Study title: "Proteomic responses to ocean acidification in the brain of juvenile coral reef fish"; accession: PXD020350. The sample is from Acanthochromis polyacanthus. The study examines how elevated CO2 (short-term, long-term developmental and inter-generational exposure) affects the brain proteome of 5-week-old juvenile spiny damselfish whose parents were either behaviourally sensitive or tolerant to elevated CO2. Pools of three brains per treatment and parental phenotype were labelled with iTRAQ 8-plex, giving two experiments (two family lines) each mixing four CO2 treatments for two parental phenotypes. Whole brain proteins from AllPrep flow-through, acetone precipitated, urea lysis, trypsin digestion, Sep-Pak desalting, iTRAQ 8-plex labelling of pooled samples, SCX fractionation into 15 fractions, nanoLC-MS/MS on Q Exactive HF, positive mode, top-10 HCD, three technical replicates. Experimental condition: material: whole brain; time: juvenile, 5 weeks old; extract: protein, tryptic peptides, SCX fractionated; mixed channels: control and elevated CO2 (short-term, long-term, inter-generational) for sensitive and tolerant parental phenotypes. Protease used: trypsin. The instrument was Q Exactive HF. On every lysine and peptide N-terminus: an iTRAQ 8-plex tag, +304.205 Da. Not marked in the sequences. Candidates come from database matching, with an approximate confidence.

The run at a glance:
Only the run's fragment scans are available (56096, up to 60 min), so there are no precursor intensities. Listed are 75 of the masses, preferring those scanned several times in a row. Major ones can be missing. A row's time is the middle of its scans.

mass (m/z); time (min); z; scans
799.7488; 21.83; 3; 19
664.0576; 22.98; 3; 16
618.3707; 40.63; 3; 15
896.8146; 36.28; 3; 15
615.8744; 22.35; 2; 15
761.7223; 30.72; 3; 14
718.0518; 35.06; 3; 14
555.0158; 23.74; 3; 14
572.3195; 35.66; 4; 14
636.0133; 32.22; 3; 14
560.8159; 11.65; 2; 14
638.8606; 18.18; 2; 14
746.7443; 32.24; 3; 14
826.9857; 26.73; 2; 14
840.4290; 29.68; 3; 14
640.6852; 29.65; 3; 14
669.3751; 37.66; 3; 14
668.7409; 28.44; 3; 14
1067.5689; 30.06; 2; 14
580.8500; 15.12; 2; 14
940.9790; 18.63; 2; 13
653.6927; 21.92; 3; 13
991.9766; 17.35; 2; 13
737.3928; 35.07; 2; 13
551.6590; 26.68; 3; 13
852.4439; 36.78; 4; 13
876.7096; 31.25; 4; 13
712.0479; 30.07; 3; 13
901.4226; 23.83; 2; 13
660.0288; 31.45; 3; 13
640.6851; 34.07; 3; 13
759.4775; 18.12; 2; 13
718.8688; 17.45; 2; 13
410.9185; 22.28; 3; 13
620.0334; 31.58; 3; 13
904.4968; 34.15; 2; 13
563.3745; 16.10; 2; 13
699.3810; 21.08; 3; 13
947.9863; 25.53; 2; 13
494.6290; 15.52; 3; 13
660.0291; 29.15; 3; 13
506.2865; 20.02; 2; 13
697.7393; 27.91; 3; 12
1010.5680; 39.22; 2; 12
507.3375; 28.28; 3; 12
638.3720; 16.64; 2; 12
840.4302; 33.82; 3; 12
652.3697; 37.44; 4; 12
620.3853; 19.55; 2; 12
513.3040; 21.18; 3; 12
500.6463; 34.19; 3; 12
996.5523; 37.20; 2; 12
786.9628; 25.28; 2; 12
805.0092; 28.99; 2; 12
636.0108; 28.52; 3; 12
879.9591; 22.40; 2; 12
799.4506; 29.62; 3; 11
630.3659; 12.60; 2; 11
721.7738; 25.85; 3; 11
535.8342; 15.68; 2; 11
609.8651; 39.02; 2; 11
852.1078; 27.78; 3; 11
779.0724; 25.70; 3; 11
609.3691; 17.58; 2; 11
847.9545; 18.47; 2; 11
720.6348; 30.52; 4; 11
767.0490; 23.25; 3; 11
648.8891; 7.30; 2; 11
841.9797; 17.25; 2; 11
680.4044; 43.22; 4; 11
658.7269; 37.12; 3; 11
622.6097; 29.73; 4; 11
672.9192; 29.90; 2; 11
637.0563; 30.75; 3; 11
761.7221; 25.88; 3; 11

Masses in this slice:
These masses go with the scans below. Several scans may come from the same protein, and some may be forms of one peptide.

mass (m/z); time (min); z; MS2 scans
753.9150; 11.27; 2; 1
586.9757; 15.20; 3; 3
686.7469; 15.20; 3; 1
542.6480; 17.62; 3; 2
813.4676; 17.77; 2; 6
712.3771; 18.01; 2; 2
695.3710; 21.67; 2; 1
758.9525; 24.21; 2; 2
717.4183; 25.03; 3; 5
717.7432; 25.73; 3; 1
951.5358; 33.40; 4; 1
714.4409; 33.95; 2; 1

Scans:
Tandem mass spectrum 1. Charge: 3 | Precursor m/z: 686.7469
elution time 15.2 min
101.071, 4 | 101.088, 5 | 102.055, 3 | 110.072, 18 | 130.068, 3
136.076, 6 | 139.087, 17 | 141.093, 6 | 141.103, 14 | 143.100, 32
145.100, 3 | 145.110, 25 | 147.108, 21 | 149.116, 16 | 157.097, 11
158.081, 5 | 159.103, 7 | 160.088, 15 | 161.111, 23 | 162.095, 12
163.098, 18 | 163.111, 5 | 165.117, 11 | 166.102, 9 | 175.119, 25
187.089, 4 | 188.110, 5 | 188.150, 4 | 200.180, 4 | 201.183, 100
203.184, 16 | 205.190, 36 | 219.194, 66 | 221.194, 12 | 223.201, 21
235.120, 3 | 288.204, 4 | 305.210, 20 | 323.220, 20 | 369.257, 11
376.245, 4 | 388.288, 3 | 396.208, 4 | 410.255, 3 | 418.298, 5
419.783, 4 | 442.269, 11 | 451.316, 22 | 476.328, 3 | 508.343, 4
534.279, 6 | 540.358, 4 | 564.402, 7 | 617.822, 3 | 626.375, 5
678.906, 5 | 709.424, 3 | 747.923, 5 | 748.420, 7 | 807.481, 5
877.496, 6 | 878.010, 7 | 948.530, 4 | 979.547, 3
Marked peaks:
  101.071 imm(Q)
  305.210 tag ion
  369.257 b1++
  419.783 b2++
  451.316 y1
  476.328 b3++
  540.358 b4++
  564.402 y2
  626.375 b6++
  747.923 b9++
  748.420 b9++ 13C
  807.481 y5
  979.547 y7
First choice: KTIQGDAGDLK
Match probability: 90%
From: N-ethylmaleimide-sensitive factor attachment protein, beta b (A0A3Q1ES28)

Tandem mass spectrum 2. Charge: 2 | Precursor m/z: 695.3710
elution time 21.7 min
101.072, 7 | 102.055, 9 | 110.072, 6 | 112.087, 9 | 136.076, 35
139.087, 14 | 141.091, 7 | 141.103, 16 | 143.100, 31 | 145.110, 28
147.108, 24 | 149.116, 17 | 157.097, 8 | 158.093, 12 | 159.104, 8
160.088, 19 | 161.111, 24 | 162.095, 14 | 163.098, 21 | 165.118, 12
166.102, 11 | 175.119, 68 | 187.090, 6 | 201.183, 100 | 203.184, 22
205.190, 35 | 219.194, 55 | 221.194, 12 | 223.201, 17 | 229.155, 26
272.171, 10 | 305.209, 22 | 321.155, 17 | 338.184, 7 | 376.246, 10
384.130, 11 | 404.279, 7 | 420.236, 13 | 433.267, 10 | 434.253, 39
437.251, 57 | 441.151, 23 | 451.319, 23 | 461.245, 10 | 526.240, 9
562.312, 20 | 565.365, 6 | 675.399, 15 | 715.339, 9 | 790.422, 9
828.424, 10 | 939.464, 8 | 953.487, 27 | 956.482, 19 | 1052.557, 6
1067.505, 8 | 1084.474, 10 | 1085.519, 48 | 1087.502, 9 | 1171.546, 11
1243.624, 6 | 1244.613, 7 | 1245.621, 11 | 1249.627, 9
Marked peaks:
  101.072 imm(Q)
  102.055 imm(E)
  112.087 imm(R-NH3)
  136.076 imm(Y)
  158.093 y1-NH3
  175.119 y1
  321.155 y2-NH3
  338.184 y2
  434.253 b1
  437.251 y3
  562.312 b2
  675.399 b3
  715.339 y5
  828.424 y6
  939.464 y7-NH3
  953.487 b5
  956.482 y7
  1052.557 b6
First choice: EQIYDVYR
Match probability: 99%
From: RNA helicase (A0A3Q1HRM2)

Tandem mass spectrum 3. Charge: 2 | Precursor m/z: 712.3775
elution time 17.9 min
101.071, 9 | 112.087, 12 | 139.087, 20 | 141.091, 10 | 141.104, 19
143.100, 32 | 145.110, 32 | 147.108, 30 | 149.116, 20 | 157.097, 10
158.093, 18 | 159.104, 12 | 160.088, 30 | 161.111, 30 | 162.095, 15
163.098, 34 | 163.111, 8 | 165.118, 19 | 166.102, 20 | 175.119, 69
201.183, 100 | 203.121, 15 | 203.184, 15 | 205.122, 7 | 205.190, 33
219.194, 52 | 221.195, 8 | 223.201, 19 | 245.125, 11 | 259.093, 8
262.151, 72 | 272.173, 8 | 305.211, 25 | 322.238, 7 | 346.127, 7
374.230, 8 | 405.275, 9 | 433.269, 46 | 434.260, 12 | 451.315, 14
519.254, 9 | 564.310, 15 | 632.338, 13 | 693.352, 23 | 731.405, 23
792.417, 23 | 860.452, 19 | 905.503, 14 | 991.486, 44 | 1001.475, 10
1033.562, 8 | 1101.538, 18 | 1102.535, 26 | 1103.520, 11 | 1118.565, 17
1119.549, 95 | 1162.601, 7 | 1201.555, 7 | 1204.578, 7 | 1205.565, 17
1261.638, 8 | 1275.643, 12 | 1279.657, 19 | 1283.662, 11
Marked peaks:
  101.071 imm(Q)
  112.087 imm(R-NH3)
  158.093 y1-NH3
  175.119 y1
  245.125 y2-NH3
  262.151 y2
  305.211 tag ion
  405.275 a1
  433.269 b1
  519.254 y4
  564.310 b2
  632.338 y5
  693.352 b3
  731.405 y6
  792.417 b4
  860.452 y7
  905.503 b5
  991.486 y8
  1033.562 b6
  1162.601 b7
First choice: QMEVLQESR
Match probability: 99%
From: Tubulin-specific chaperone A (A0A3Q1FEK3)

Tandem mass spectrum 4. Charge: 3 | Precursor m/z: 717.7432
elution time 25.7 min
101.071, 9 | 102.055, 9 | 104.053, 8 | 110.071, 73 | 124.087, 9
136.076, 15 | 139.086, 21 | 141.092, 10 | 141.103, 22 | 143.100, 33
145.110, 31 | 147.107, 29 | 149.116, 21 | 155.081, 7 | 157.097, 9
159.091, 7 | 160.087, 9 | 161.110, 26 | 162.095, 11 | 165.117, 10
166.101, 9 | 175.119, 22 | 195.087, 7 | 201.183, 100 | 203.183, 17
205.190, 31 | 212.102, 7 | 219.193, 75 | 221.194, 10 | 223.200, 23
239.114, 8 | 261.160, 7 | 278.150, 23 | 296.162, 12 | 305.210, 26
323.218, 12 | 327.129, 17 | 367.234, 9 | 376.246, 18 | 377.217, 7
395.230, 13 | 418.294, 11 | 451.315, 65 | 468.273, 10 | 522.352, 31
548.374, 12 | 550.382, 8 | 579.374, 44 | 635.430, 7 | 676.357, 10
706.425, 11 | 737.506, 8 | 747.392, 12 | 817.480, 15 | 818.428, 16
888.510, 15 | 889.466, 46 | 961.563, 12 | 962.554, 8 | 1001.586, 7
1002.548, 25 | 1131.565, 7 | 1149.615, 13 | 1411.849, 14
Marked peaks:
  102.055 imm(E)
  110.071 imm(H)
  305.210 tag ion
  376.246 b1
  451.315 y1
  522.352 y2
  579.374 y3
  676.357 b4
  747.392 b5
  817.480 y5
  818.428 b6
  888.510 y6
  889.466 b7
  1002.548 b8
  1149.615 b9
First choice: AGNEAAALFLATHGAK via the M+1 peak
Match probability: 99%
From: Ankyrin repeat and FYVE domain containing 1 (A0A3Q1G3D5)

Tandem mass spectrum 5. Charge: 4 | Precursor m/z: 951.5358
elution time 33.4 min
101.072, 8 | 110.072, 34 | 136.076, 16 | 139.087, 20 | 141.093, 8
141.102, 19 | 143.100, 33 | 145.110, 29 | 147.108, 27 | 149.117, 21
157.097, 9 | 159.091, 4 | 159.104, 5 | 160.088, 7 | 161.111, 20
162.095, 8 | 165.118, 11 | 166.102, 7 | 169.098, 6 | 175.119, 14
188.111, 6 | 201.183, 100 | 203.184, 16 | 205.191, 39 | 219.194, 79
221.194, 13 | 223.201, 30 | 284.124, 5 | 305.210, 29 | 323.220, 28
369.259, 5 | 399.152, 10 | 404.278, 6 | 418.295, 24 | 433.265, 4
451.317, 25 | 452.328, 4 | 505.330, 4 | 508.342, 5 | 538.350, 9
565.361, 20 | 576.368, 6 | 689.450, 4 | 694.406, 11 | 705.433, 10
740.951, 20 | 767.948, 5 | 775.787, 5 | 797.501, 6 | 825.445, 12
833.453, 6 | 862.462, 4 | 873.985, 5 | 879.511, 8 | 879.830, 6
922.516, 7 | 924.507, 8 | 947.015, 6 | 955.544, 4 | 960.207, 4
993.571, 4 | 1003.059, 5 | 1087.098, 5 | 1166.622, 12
Marked peaks: -
First choice: no reliable match

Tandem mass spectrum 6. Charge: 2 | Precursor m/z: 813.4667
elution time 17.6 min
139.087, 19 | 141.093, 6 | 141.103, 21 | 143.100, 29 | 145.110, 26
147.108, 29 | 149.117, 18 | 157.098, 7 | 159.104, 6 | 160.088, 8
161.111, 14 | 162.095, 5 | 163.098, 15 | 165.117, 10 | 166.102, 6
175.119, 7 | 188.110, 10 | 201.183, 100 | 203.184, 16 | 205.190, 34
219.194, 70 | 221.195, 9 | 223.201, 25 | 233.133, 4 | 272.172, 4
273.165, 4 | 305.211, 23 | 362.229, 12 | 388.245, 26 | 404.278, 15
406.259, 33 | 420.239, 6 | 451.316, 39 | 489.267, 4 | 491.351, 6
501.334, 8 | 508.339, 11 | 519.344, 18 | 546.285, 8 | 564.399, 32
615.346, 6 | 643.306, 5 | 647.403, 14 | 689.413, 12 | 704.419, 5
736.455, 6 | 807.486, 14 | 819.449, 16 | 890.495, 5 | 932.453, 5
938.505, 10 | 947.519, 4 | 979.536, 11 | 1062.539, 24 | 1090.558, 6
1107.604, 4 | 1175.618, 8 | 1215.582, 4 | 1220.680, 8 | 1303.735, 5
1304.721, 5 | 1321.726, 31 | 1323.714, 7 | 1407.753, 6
Against scan 1, the neutral mass is about 432.30 Da lighter. Shared peaks include that scan's y1, y2, y5 and y7.
Marked peaks:
  305.211 tag ion
  406.259 b1
  451.316 y1
  491.351 a2
  501.334 b2-H2O
  519.344 b2
  564.399 y2
  647.403 b3
  704.419 b4
  736.455 y4
  807.486 y5
  819.449 b5
  890.495 b6
  947.519 b7
  979.536 y7
  1062.539 b8
  1090.558 y8-NH3
  1107.604 y8
  1175.618 b9
  1220.680 y9
First choice: TIQGDAGDLK
Match probability: 99%
From: N-ethylmaleimide-sensitive factor attachment protein, beta b (A0A3Q1ES28)

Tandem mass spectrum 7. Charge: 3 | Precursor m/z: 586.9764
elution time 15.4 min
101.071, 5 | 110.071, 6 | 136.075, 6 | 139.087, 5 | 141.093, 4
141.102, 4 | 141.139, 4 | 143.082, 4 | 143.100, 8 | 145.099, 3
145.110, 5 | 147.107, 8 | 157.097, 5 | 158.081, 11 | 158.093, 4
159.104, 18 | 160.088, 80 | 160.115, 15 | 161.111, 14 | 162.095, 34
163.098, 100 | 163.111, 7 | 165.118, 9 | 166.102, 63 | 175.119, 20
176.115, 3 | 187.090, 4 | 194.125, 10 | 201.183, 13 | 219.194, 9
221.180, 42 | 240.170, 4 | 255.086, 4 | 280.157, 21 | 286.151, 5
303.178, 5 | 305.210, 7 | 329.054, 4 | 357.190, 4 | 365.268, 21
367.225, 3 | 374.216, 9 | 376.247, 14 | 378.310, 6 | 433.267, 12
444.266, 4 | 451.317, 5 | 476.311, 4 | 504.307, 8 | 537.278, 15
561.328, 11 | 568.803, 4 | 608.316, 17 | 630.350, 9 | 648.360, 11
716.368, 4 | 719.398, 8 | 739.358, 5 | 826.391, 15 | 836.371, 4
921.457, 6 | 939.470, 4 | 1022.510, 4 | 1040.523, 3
Marked peaks: -
First choice: unknown

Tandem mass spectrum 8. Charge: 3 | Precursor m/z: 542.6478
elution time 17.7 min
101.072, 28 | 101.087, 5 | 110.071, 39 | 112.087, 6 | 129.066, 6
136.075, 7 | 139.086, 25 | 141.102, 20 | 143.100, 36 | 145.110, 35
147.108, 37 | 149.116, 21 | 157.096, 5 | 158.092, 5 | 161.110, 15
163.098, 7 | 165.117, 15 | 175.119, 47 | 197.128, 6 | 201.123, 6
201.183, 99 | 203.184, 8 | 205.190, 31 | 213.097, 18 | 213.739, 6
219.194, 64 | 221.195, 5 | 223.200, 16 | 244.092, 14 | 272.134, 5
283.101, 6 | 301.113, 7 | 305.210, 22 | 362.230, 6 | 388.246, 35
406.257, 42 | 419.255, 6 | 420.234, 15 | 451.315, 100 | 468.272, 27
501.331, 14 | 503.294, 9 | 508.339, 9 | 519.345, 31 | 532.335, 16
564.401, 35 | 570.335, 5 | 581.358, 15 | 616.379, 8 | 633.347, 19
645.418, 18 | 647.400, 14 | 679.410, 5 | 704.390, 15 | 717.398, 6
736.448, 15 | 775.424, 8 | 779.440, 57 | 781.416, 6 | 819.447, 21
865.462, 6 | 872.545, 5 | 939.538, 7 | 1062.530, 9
The same neutral mass as scan 6, at another charge and at about the same time. The peaks in common include that scan's b1, b2, b3, b5, b8, y1, y2 and y4.
Marked peaks:
  101.072 imm(Q)
  244.092 internal-GDA
  301.113 internal-QGD
  305.210 tag ion
  406.257 b1
  451.315 y1
  501.331 b2-H2O
  519.345 b2
  564.401 y2
  647.400 b3
  736.448 y4
  819.447 b5
  1062.530 b8
First choice: TIQGDAGDLK
Match probability: 99%
From: N-ethylmaleimide-sensitive factor attachment protein, beta b (A0A3Q1ES28)

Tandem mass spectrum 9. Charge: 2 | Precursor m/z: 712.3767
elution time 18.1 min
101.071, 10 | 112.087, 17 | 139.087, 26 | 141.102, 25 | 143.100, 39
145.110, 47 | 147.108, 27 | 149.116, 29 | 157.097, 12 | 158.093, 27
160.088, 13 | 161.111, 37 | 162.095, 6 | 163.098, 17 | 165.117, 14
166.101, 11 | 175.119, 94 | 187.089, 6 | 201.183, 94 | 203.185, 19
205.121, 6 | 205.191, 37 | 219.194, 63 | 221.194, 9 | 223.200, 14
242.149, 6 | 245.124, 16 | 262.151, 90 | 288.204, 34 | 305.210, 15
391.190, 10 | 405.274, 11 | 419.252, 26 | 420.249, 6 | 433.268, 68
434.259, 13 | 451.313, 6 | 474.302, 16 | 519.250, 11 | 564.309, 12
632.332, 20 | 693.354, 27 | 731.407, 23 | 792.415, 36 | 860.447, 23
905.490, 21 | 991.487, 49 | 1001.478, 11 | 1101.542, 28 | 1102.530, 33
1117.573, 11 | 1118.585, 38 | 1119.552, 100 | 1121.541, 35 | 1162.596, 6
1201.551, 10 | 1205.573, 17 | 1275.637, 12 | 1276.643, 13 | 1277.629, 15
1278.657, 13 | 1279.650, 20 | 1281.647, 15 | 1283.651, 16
The same precursor as scan 3 and at about the same time. The peaks in common include scan 3's b7, y1, y2, y4, y5, y6, y7 and y8.
Marked peaks:
  101.071 imm(Q)
  112.087 imm(R-NH3)
  158.093 y1-NH3
  175.119 y1
  245.124 y2-NH3
  262.151 y2
  305.210 tag ion
  391.190 y3
  405.274 a1
  433.268 b1
  519.250 y4
  564.309 b2
  632.332 y5
  693.354 b3
  731.407 y6
  792.415 b4
  860.447 y7
  905.490 b5
  991.487 y8
  1162.596 b7
First choice: QMEVLQESR
Match probability: 99%
From: Tubulin-specific chaperone A (A0A3Q1FEK3)

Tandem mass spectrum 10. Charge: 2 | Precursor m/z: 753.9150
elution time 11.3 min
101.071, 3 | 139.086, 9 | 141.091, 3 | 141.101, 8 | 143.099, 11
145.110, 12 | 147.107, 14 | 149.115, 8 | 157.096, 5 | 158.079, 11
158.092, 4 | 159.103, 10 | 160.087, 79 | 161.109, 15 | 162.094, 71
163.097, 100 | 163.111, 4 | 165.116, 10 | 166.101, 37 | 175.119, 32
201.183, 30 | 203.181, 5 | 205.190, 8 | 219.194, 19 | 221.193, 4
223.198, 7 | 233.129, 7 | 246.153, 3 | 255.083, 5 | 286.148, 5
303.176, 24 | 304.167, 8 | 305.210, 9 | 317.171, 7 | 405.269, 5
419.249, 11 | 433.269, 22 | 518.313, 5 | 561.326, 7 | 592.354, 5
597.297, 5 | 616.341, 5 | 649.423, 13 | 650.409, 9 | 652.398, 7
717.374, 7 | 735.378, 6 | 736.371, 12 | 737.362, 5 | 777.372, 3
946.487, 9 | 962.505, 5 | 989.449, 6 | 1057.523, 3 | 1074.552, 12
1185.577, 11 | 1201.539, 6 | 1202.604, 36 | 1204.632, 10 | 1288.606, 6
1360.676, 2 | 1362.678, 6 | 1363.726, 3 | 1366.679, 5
Marked peaks:
  101.071 imm(Q)
  158.092 y1-NH3
  175.119 y1
  286.148 y2-NH3
  303.176 y2
  305.210 tag ion
  405.269 a1
  433.269 b1
  561.326 b2
  616.341 y5
  717.374 y6
  946.487 y8
  962.505 b6
  1057.523 y9-NH3
  1074.552 y9
  1204.632 b8
First choice: QQTQTALEQR
Match probability: 99%
From: C2 domain-containing protein 5 (A0A3Q1F6A1)

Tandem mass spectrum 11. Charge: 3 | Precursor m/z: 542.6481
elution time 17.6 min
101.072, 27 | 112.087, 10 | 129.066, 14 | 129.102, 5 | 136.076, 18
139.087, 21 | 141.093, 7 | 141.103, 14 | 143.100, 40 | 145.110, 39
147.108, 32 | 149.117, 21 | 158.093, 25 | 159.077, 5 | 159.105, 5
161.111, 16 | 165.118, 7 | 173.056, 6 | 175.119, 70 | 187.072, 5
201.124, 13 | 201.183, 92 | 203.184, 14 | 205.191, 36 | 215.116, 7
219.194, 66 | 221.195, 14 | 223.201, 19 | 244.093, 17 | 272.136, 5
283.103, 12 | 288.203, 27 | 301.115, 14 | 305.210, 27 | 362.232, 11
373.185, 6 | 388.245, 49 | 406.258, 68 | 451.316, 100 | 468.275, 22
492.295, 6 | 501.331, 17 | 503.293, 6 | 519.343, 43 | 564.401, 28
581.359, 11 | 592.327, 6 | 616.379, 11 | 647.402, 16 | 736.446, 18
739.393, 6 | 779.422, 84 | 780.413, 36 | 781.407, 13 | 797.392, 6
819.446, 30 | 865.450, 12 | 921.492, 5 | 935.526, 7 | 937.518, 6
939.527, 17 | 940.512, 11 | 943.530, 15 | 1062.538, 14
Same precursor as scan 8 and at about the same time. Recurring here: that scan's b1, b2, b3, b5, b8, y1, y2 and y4.
Marked peaks:
  101.072 imm(Q)
  244.093 internal-GDA
  301.115 internal-QGD
  305.210 tag ion
  406.258 b1
  451.316 y1
  501.331 b2-H2O
  519.343 b2
  564.401 y2
  647.402 b3
  736.446 y4
  819.446 b5
  1062.538 b8
First choice: TIQGDAGDLK
Match probability: 99%
From: N-ethylmaleimide-sensitive factor attachment protein, beta b (A0A3Q1ES28)

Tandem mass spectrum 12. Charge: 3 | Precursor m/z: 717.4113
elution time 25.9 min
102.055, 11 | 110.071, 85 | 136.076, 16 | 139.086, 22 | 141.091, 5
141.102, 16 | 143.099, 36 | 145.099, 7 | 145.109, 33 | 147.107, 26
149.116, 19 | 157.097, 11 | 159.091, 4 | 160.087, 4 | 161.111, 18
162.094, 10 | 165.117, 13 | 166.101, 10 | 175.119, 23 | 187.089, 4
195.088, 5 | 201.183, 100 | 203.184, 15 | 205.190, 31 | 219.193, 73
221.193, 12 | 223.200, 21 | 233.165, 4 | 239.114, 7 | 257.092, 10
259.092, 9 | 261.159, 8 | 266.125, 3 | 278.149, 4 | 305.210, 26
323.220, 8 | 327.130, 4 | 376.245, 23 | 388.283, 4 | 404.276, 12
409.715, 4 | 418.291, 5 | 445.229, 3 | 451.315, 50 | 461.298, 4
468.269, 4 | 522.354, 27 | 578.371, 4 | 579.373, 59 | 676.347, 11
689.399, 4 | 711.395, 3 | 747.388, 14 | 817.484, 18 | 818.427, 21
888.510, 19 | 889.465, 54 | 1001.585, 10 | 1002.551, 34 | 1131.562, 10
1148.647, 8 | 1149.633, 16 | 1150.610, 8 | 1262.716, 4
Marked peaks:
  102.055 imm(E)
  110.071 imm(H)
  266.125 internal-HGA
  305.210 tag ion
  376.245 b1
  451.315 y1
  522.354 y2
  579.373 y3
  676.347 b4
  711.395 prec-H2O+++
  747.388 b5
  817.484 y5
  818.427 b6
  888.510 y6
  889.465 b7
  1001.585 y7
  1002.551 b8
  1148.647 y8
  1149.633 b9
  1262.716 b10
First choice: AGNEAAALFLATHGAK
Match probability: 99%
From: Ankyrin repeat and FYVE domain containing 1 (A0A3Q1G3D5)

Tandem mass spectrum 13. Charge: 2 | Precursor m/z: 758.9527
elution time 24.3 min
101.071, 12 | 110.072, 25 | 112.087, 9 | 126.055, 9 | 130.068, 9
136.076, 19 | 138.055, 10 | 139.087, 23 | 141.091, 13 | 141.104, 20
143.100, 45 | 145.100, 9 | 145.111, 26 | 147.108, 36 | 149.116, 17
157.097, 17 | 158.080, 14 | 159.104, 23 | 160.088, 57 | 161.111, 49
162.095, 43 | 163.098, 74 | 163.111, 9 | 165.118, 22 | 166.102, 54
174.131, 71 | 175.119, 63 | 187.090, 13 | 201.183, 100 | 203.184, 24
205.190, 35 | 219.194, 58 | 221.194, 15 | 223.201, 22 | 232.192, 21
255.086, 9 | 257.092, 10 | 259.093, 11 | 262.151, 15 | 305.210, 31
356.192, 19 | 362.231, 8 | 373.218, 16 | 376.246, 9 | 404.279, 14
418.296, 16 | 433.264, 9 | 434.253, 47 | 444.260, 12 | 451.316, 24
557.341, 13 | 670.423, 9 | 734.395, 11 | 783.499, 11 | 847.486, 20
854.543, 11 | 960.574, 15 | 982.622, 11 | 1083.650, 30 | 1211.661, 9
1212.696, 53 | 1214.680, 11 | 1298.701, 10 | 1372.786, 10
Marked peaks:
  101.071 imm(Q)
  112.087 imm(R-NH3)
  175.119 y1
  305.210 tag ion
  356.192 y3-NH3
  373.218 y3
  434.253 b1
  444.260 y4
  557.341 y5
  670.423 y6
  734.395 b4
  783.499 y7
  847.486 b5
  854.543 y8
  960.574 b6
  982.622 y9
  1083.650 y10
First choice: ETQALILAPTR
Match probability: 99%
From: RNA helicase (A0A3Q1HRM2)

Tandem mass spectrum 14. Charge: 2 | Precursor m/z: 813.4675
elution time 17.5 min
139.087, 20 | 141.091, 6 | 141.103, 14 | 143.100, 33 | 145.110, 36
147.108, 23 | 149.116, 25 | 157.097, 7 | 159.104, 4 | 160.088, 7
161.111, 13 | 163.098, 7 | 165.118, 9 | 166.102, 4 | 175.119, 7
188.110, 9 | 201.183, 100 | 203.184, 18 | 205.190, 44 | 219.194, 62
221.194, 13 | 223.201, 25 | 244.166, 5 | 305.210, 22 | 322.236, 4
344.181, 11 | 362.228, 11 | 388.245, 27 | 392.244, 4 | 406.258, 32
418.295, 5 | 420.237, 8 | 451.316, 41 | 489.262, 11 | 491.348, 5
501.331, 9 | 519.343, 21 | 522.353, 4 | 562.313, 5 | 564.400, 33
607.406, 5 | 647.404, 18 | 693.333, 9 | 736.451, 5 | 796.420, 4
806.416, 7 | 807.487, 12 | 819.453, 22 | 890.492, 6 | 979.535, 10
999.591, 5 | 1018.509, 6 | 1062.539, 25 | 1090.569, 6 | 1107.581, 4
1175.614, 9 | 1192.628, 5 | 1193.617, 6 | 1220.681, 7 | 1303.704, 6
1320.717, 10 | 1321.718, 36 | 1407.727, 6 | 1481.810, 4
The same neutral mass as scan 8, in a different charge state and at about the same time. Shared peaks include that scan's b1, b2, b3, b5, b8, y1, y2 and y4.
Marked peaks:
  305.210 tag ion
  406.258 b1
  451.316 y1
  491.348 a2
  501.331 b2-H2O
  519.343 b2
  564.400 y2
  647.404 b3
  736.451 y4
  807.487 y5
  819.453 b5
  890.492 b6
  979.535 y7
  1062.539 b8
  1090.569 y8-NH3
  1107.581 y8
  1175.614 b9
  1220.681 y9
First choice: TIQGDAGDLK
Match probability: 99%
From: N-ethylmaleimide-sensitive factor attachment protein, beta b (A0A3Q1ES28)

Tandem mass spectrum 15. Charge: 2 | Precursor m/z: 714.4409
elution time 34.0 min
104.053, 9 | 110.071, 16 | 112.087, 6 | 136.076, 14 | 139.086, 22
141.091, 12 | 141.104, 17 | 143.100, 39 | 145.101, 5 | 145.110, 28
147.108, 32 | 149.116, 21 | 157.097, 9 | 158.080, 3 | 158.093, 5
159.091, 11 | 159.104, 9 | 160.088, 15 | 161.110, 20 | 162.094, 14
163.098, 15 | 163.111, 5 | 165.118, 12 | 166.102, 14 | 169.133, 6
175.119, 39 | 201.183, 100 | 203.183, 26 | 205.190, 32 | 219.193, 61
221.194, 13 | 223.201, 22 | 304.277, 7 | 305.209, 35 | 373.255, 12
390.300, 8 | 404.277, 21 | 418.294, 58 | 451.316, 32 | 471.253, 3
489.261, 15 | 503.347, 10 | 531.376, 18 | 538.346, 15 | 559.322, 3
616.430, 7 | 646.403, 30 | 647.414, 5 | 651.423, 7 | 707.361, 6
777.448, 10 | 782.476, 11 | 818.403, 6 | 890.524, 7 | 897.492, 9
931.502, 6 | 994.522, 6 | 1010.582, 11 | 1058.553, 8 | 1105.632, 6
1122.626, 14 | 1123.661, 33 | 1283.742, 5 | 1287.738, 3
Marked peaks:
  104.053 imm(M)
  305.209 tag ion
  390.300 a1
  418.294 b1
  451.316 y1
  531.376 b2
  538.346 y2
  646.403 b3
  651.423 y3
  777.448 b4
  782.476 y4
  890.524 b5
  897.492 y5
  1010.582 y6
First choice: LLDMLSK
Match probability: 99%
From: Ankyrin repeat and FYVE domain containing 1 (A0A3Q1G3D5)

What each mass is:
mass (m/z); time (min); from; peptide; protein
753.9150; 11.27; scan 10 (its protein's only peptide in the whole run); QQTQTALEQR; C2 domain-containing protein 5 (A0A3Q1F6A1) (rests on one peptide)
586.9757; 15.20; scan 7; unassigned; -
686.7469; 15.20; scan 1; KTIQGDAGDLK; N-ethylmaleimide-sensitive factor attachment protein, beta b (A0A3Q1ES28)
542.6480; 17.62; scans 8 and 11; TIQGDAGDLK; N-ethylmaleimide-sensitive factor attachment protein, beta b (A0A3Q1ES28)
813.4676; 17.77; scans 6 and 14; TIQGDAGDLK; N-ethylmaleimide-sensitive factor attachment protein, beta b (A0A3Q1ES28)
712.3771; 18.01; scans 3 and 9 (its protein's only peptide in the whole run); QMEVLQESR; Tubulin-specific chaperone A (A0A3Q1FEK3) (rests on one peptide)
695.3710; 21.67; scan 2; EQIYDVYR; RNA helicase (A0A3Q1HRM2)
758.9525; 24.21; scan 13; ETQALILAPTR; RNA helicase (A0A3Q1HRM2)
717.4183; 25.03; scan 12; AGNEAAALFLATHGAK; Ankyrin repeat and FYVE domain containing 1 (A0A3Q1G3D5)
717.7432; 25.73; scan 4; AGNEAAALFLATHGAK via the M+1 peak; Ankyrin repeat and FYVE domain containing 1 (A0A3Q1G3D5)
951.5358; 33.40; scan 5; unassigned; -
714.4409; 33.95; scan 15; LLDMLSK; Ankyrin repeat and FYVE domain containing 1 (A0A3Q1G3D5)

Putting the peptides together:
- Scans 1, 6, 8, 11 and 14: 2 peptides of N-ethylmaleimide-sensitive factor attachment protein, beta b (A0A3Q1ES28). These scans cover residues 265-275 of its 275 residues.
- Scans 2 and 13: 2 peptides of RNA helicase (A0A3Q1HRM2). These scans cover residues 101-111 and 194-201 of its 406 residues.
- Scans 4, 12 and 15: 2 peptides of Ankyrin repeat and FYVE domain containing 1 (A0A3Q1G3D5). These scans cover residues 265-280 and 882-888 of its 957 residues.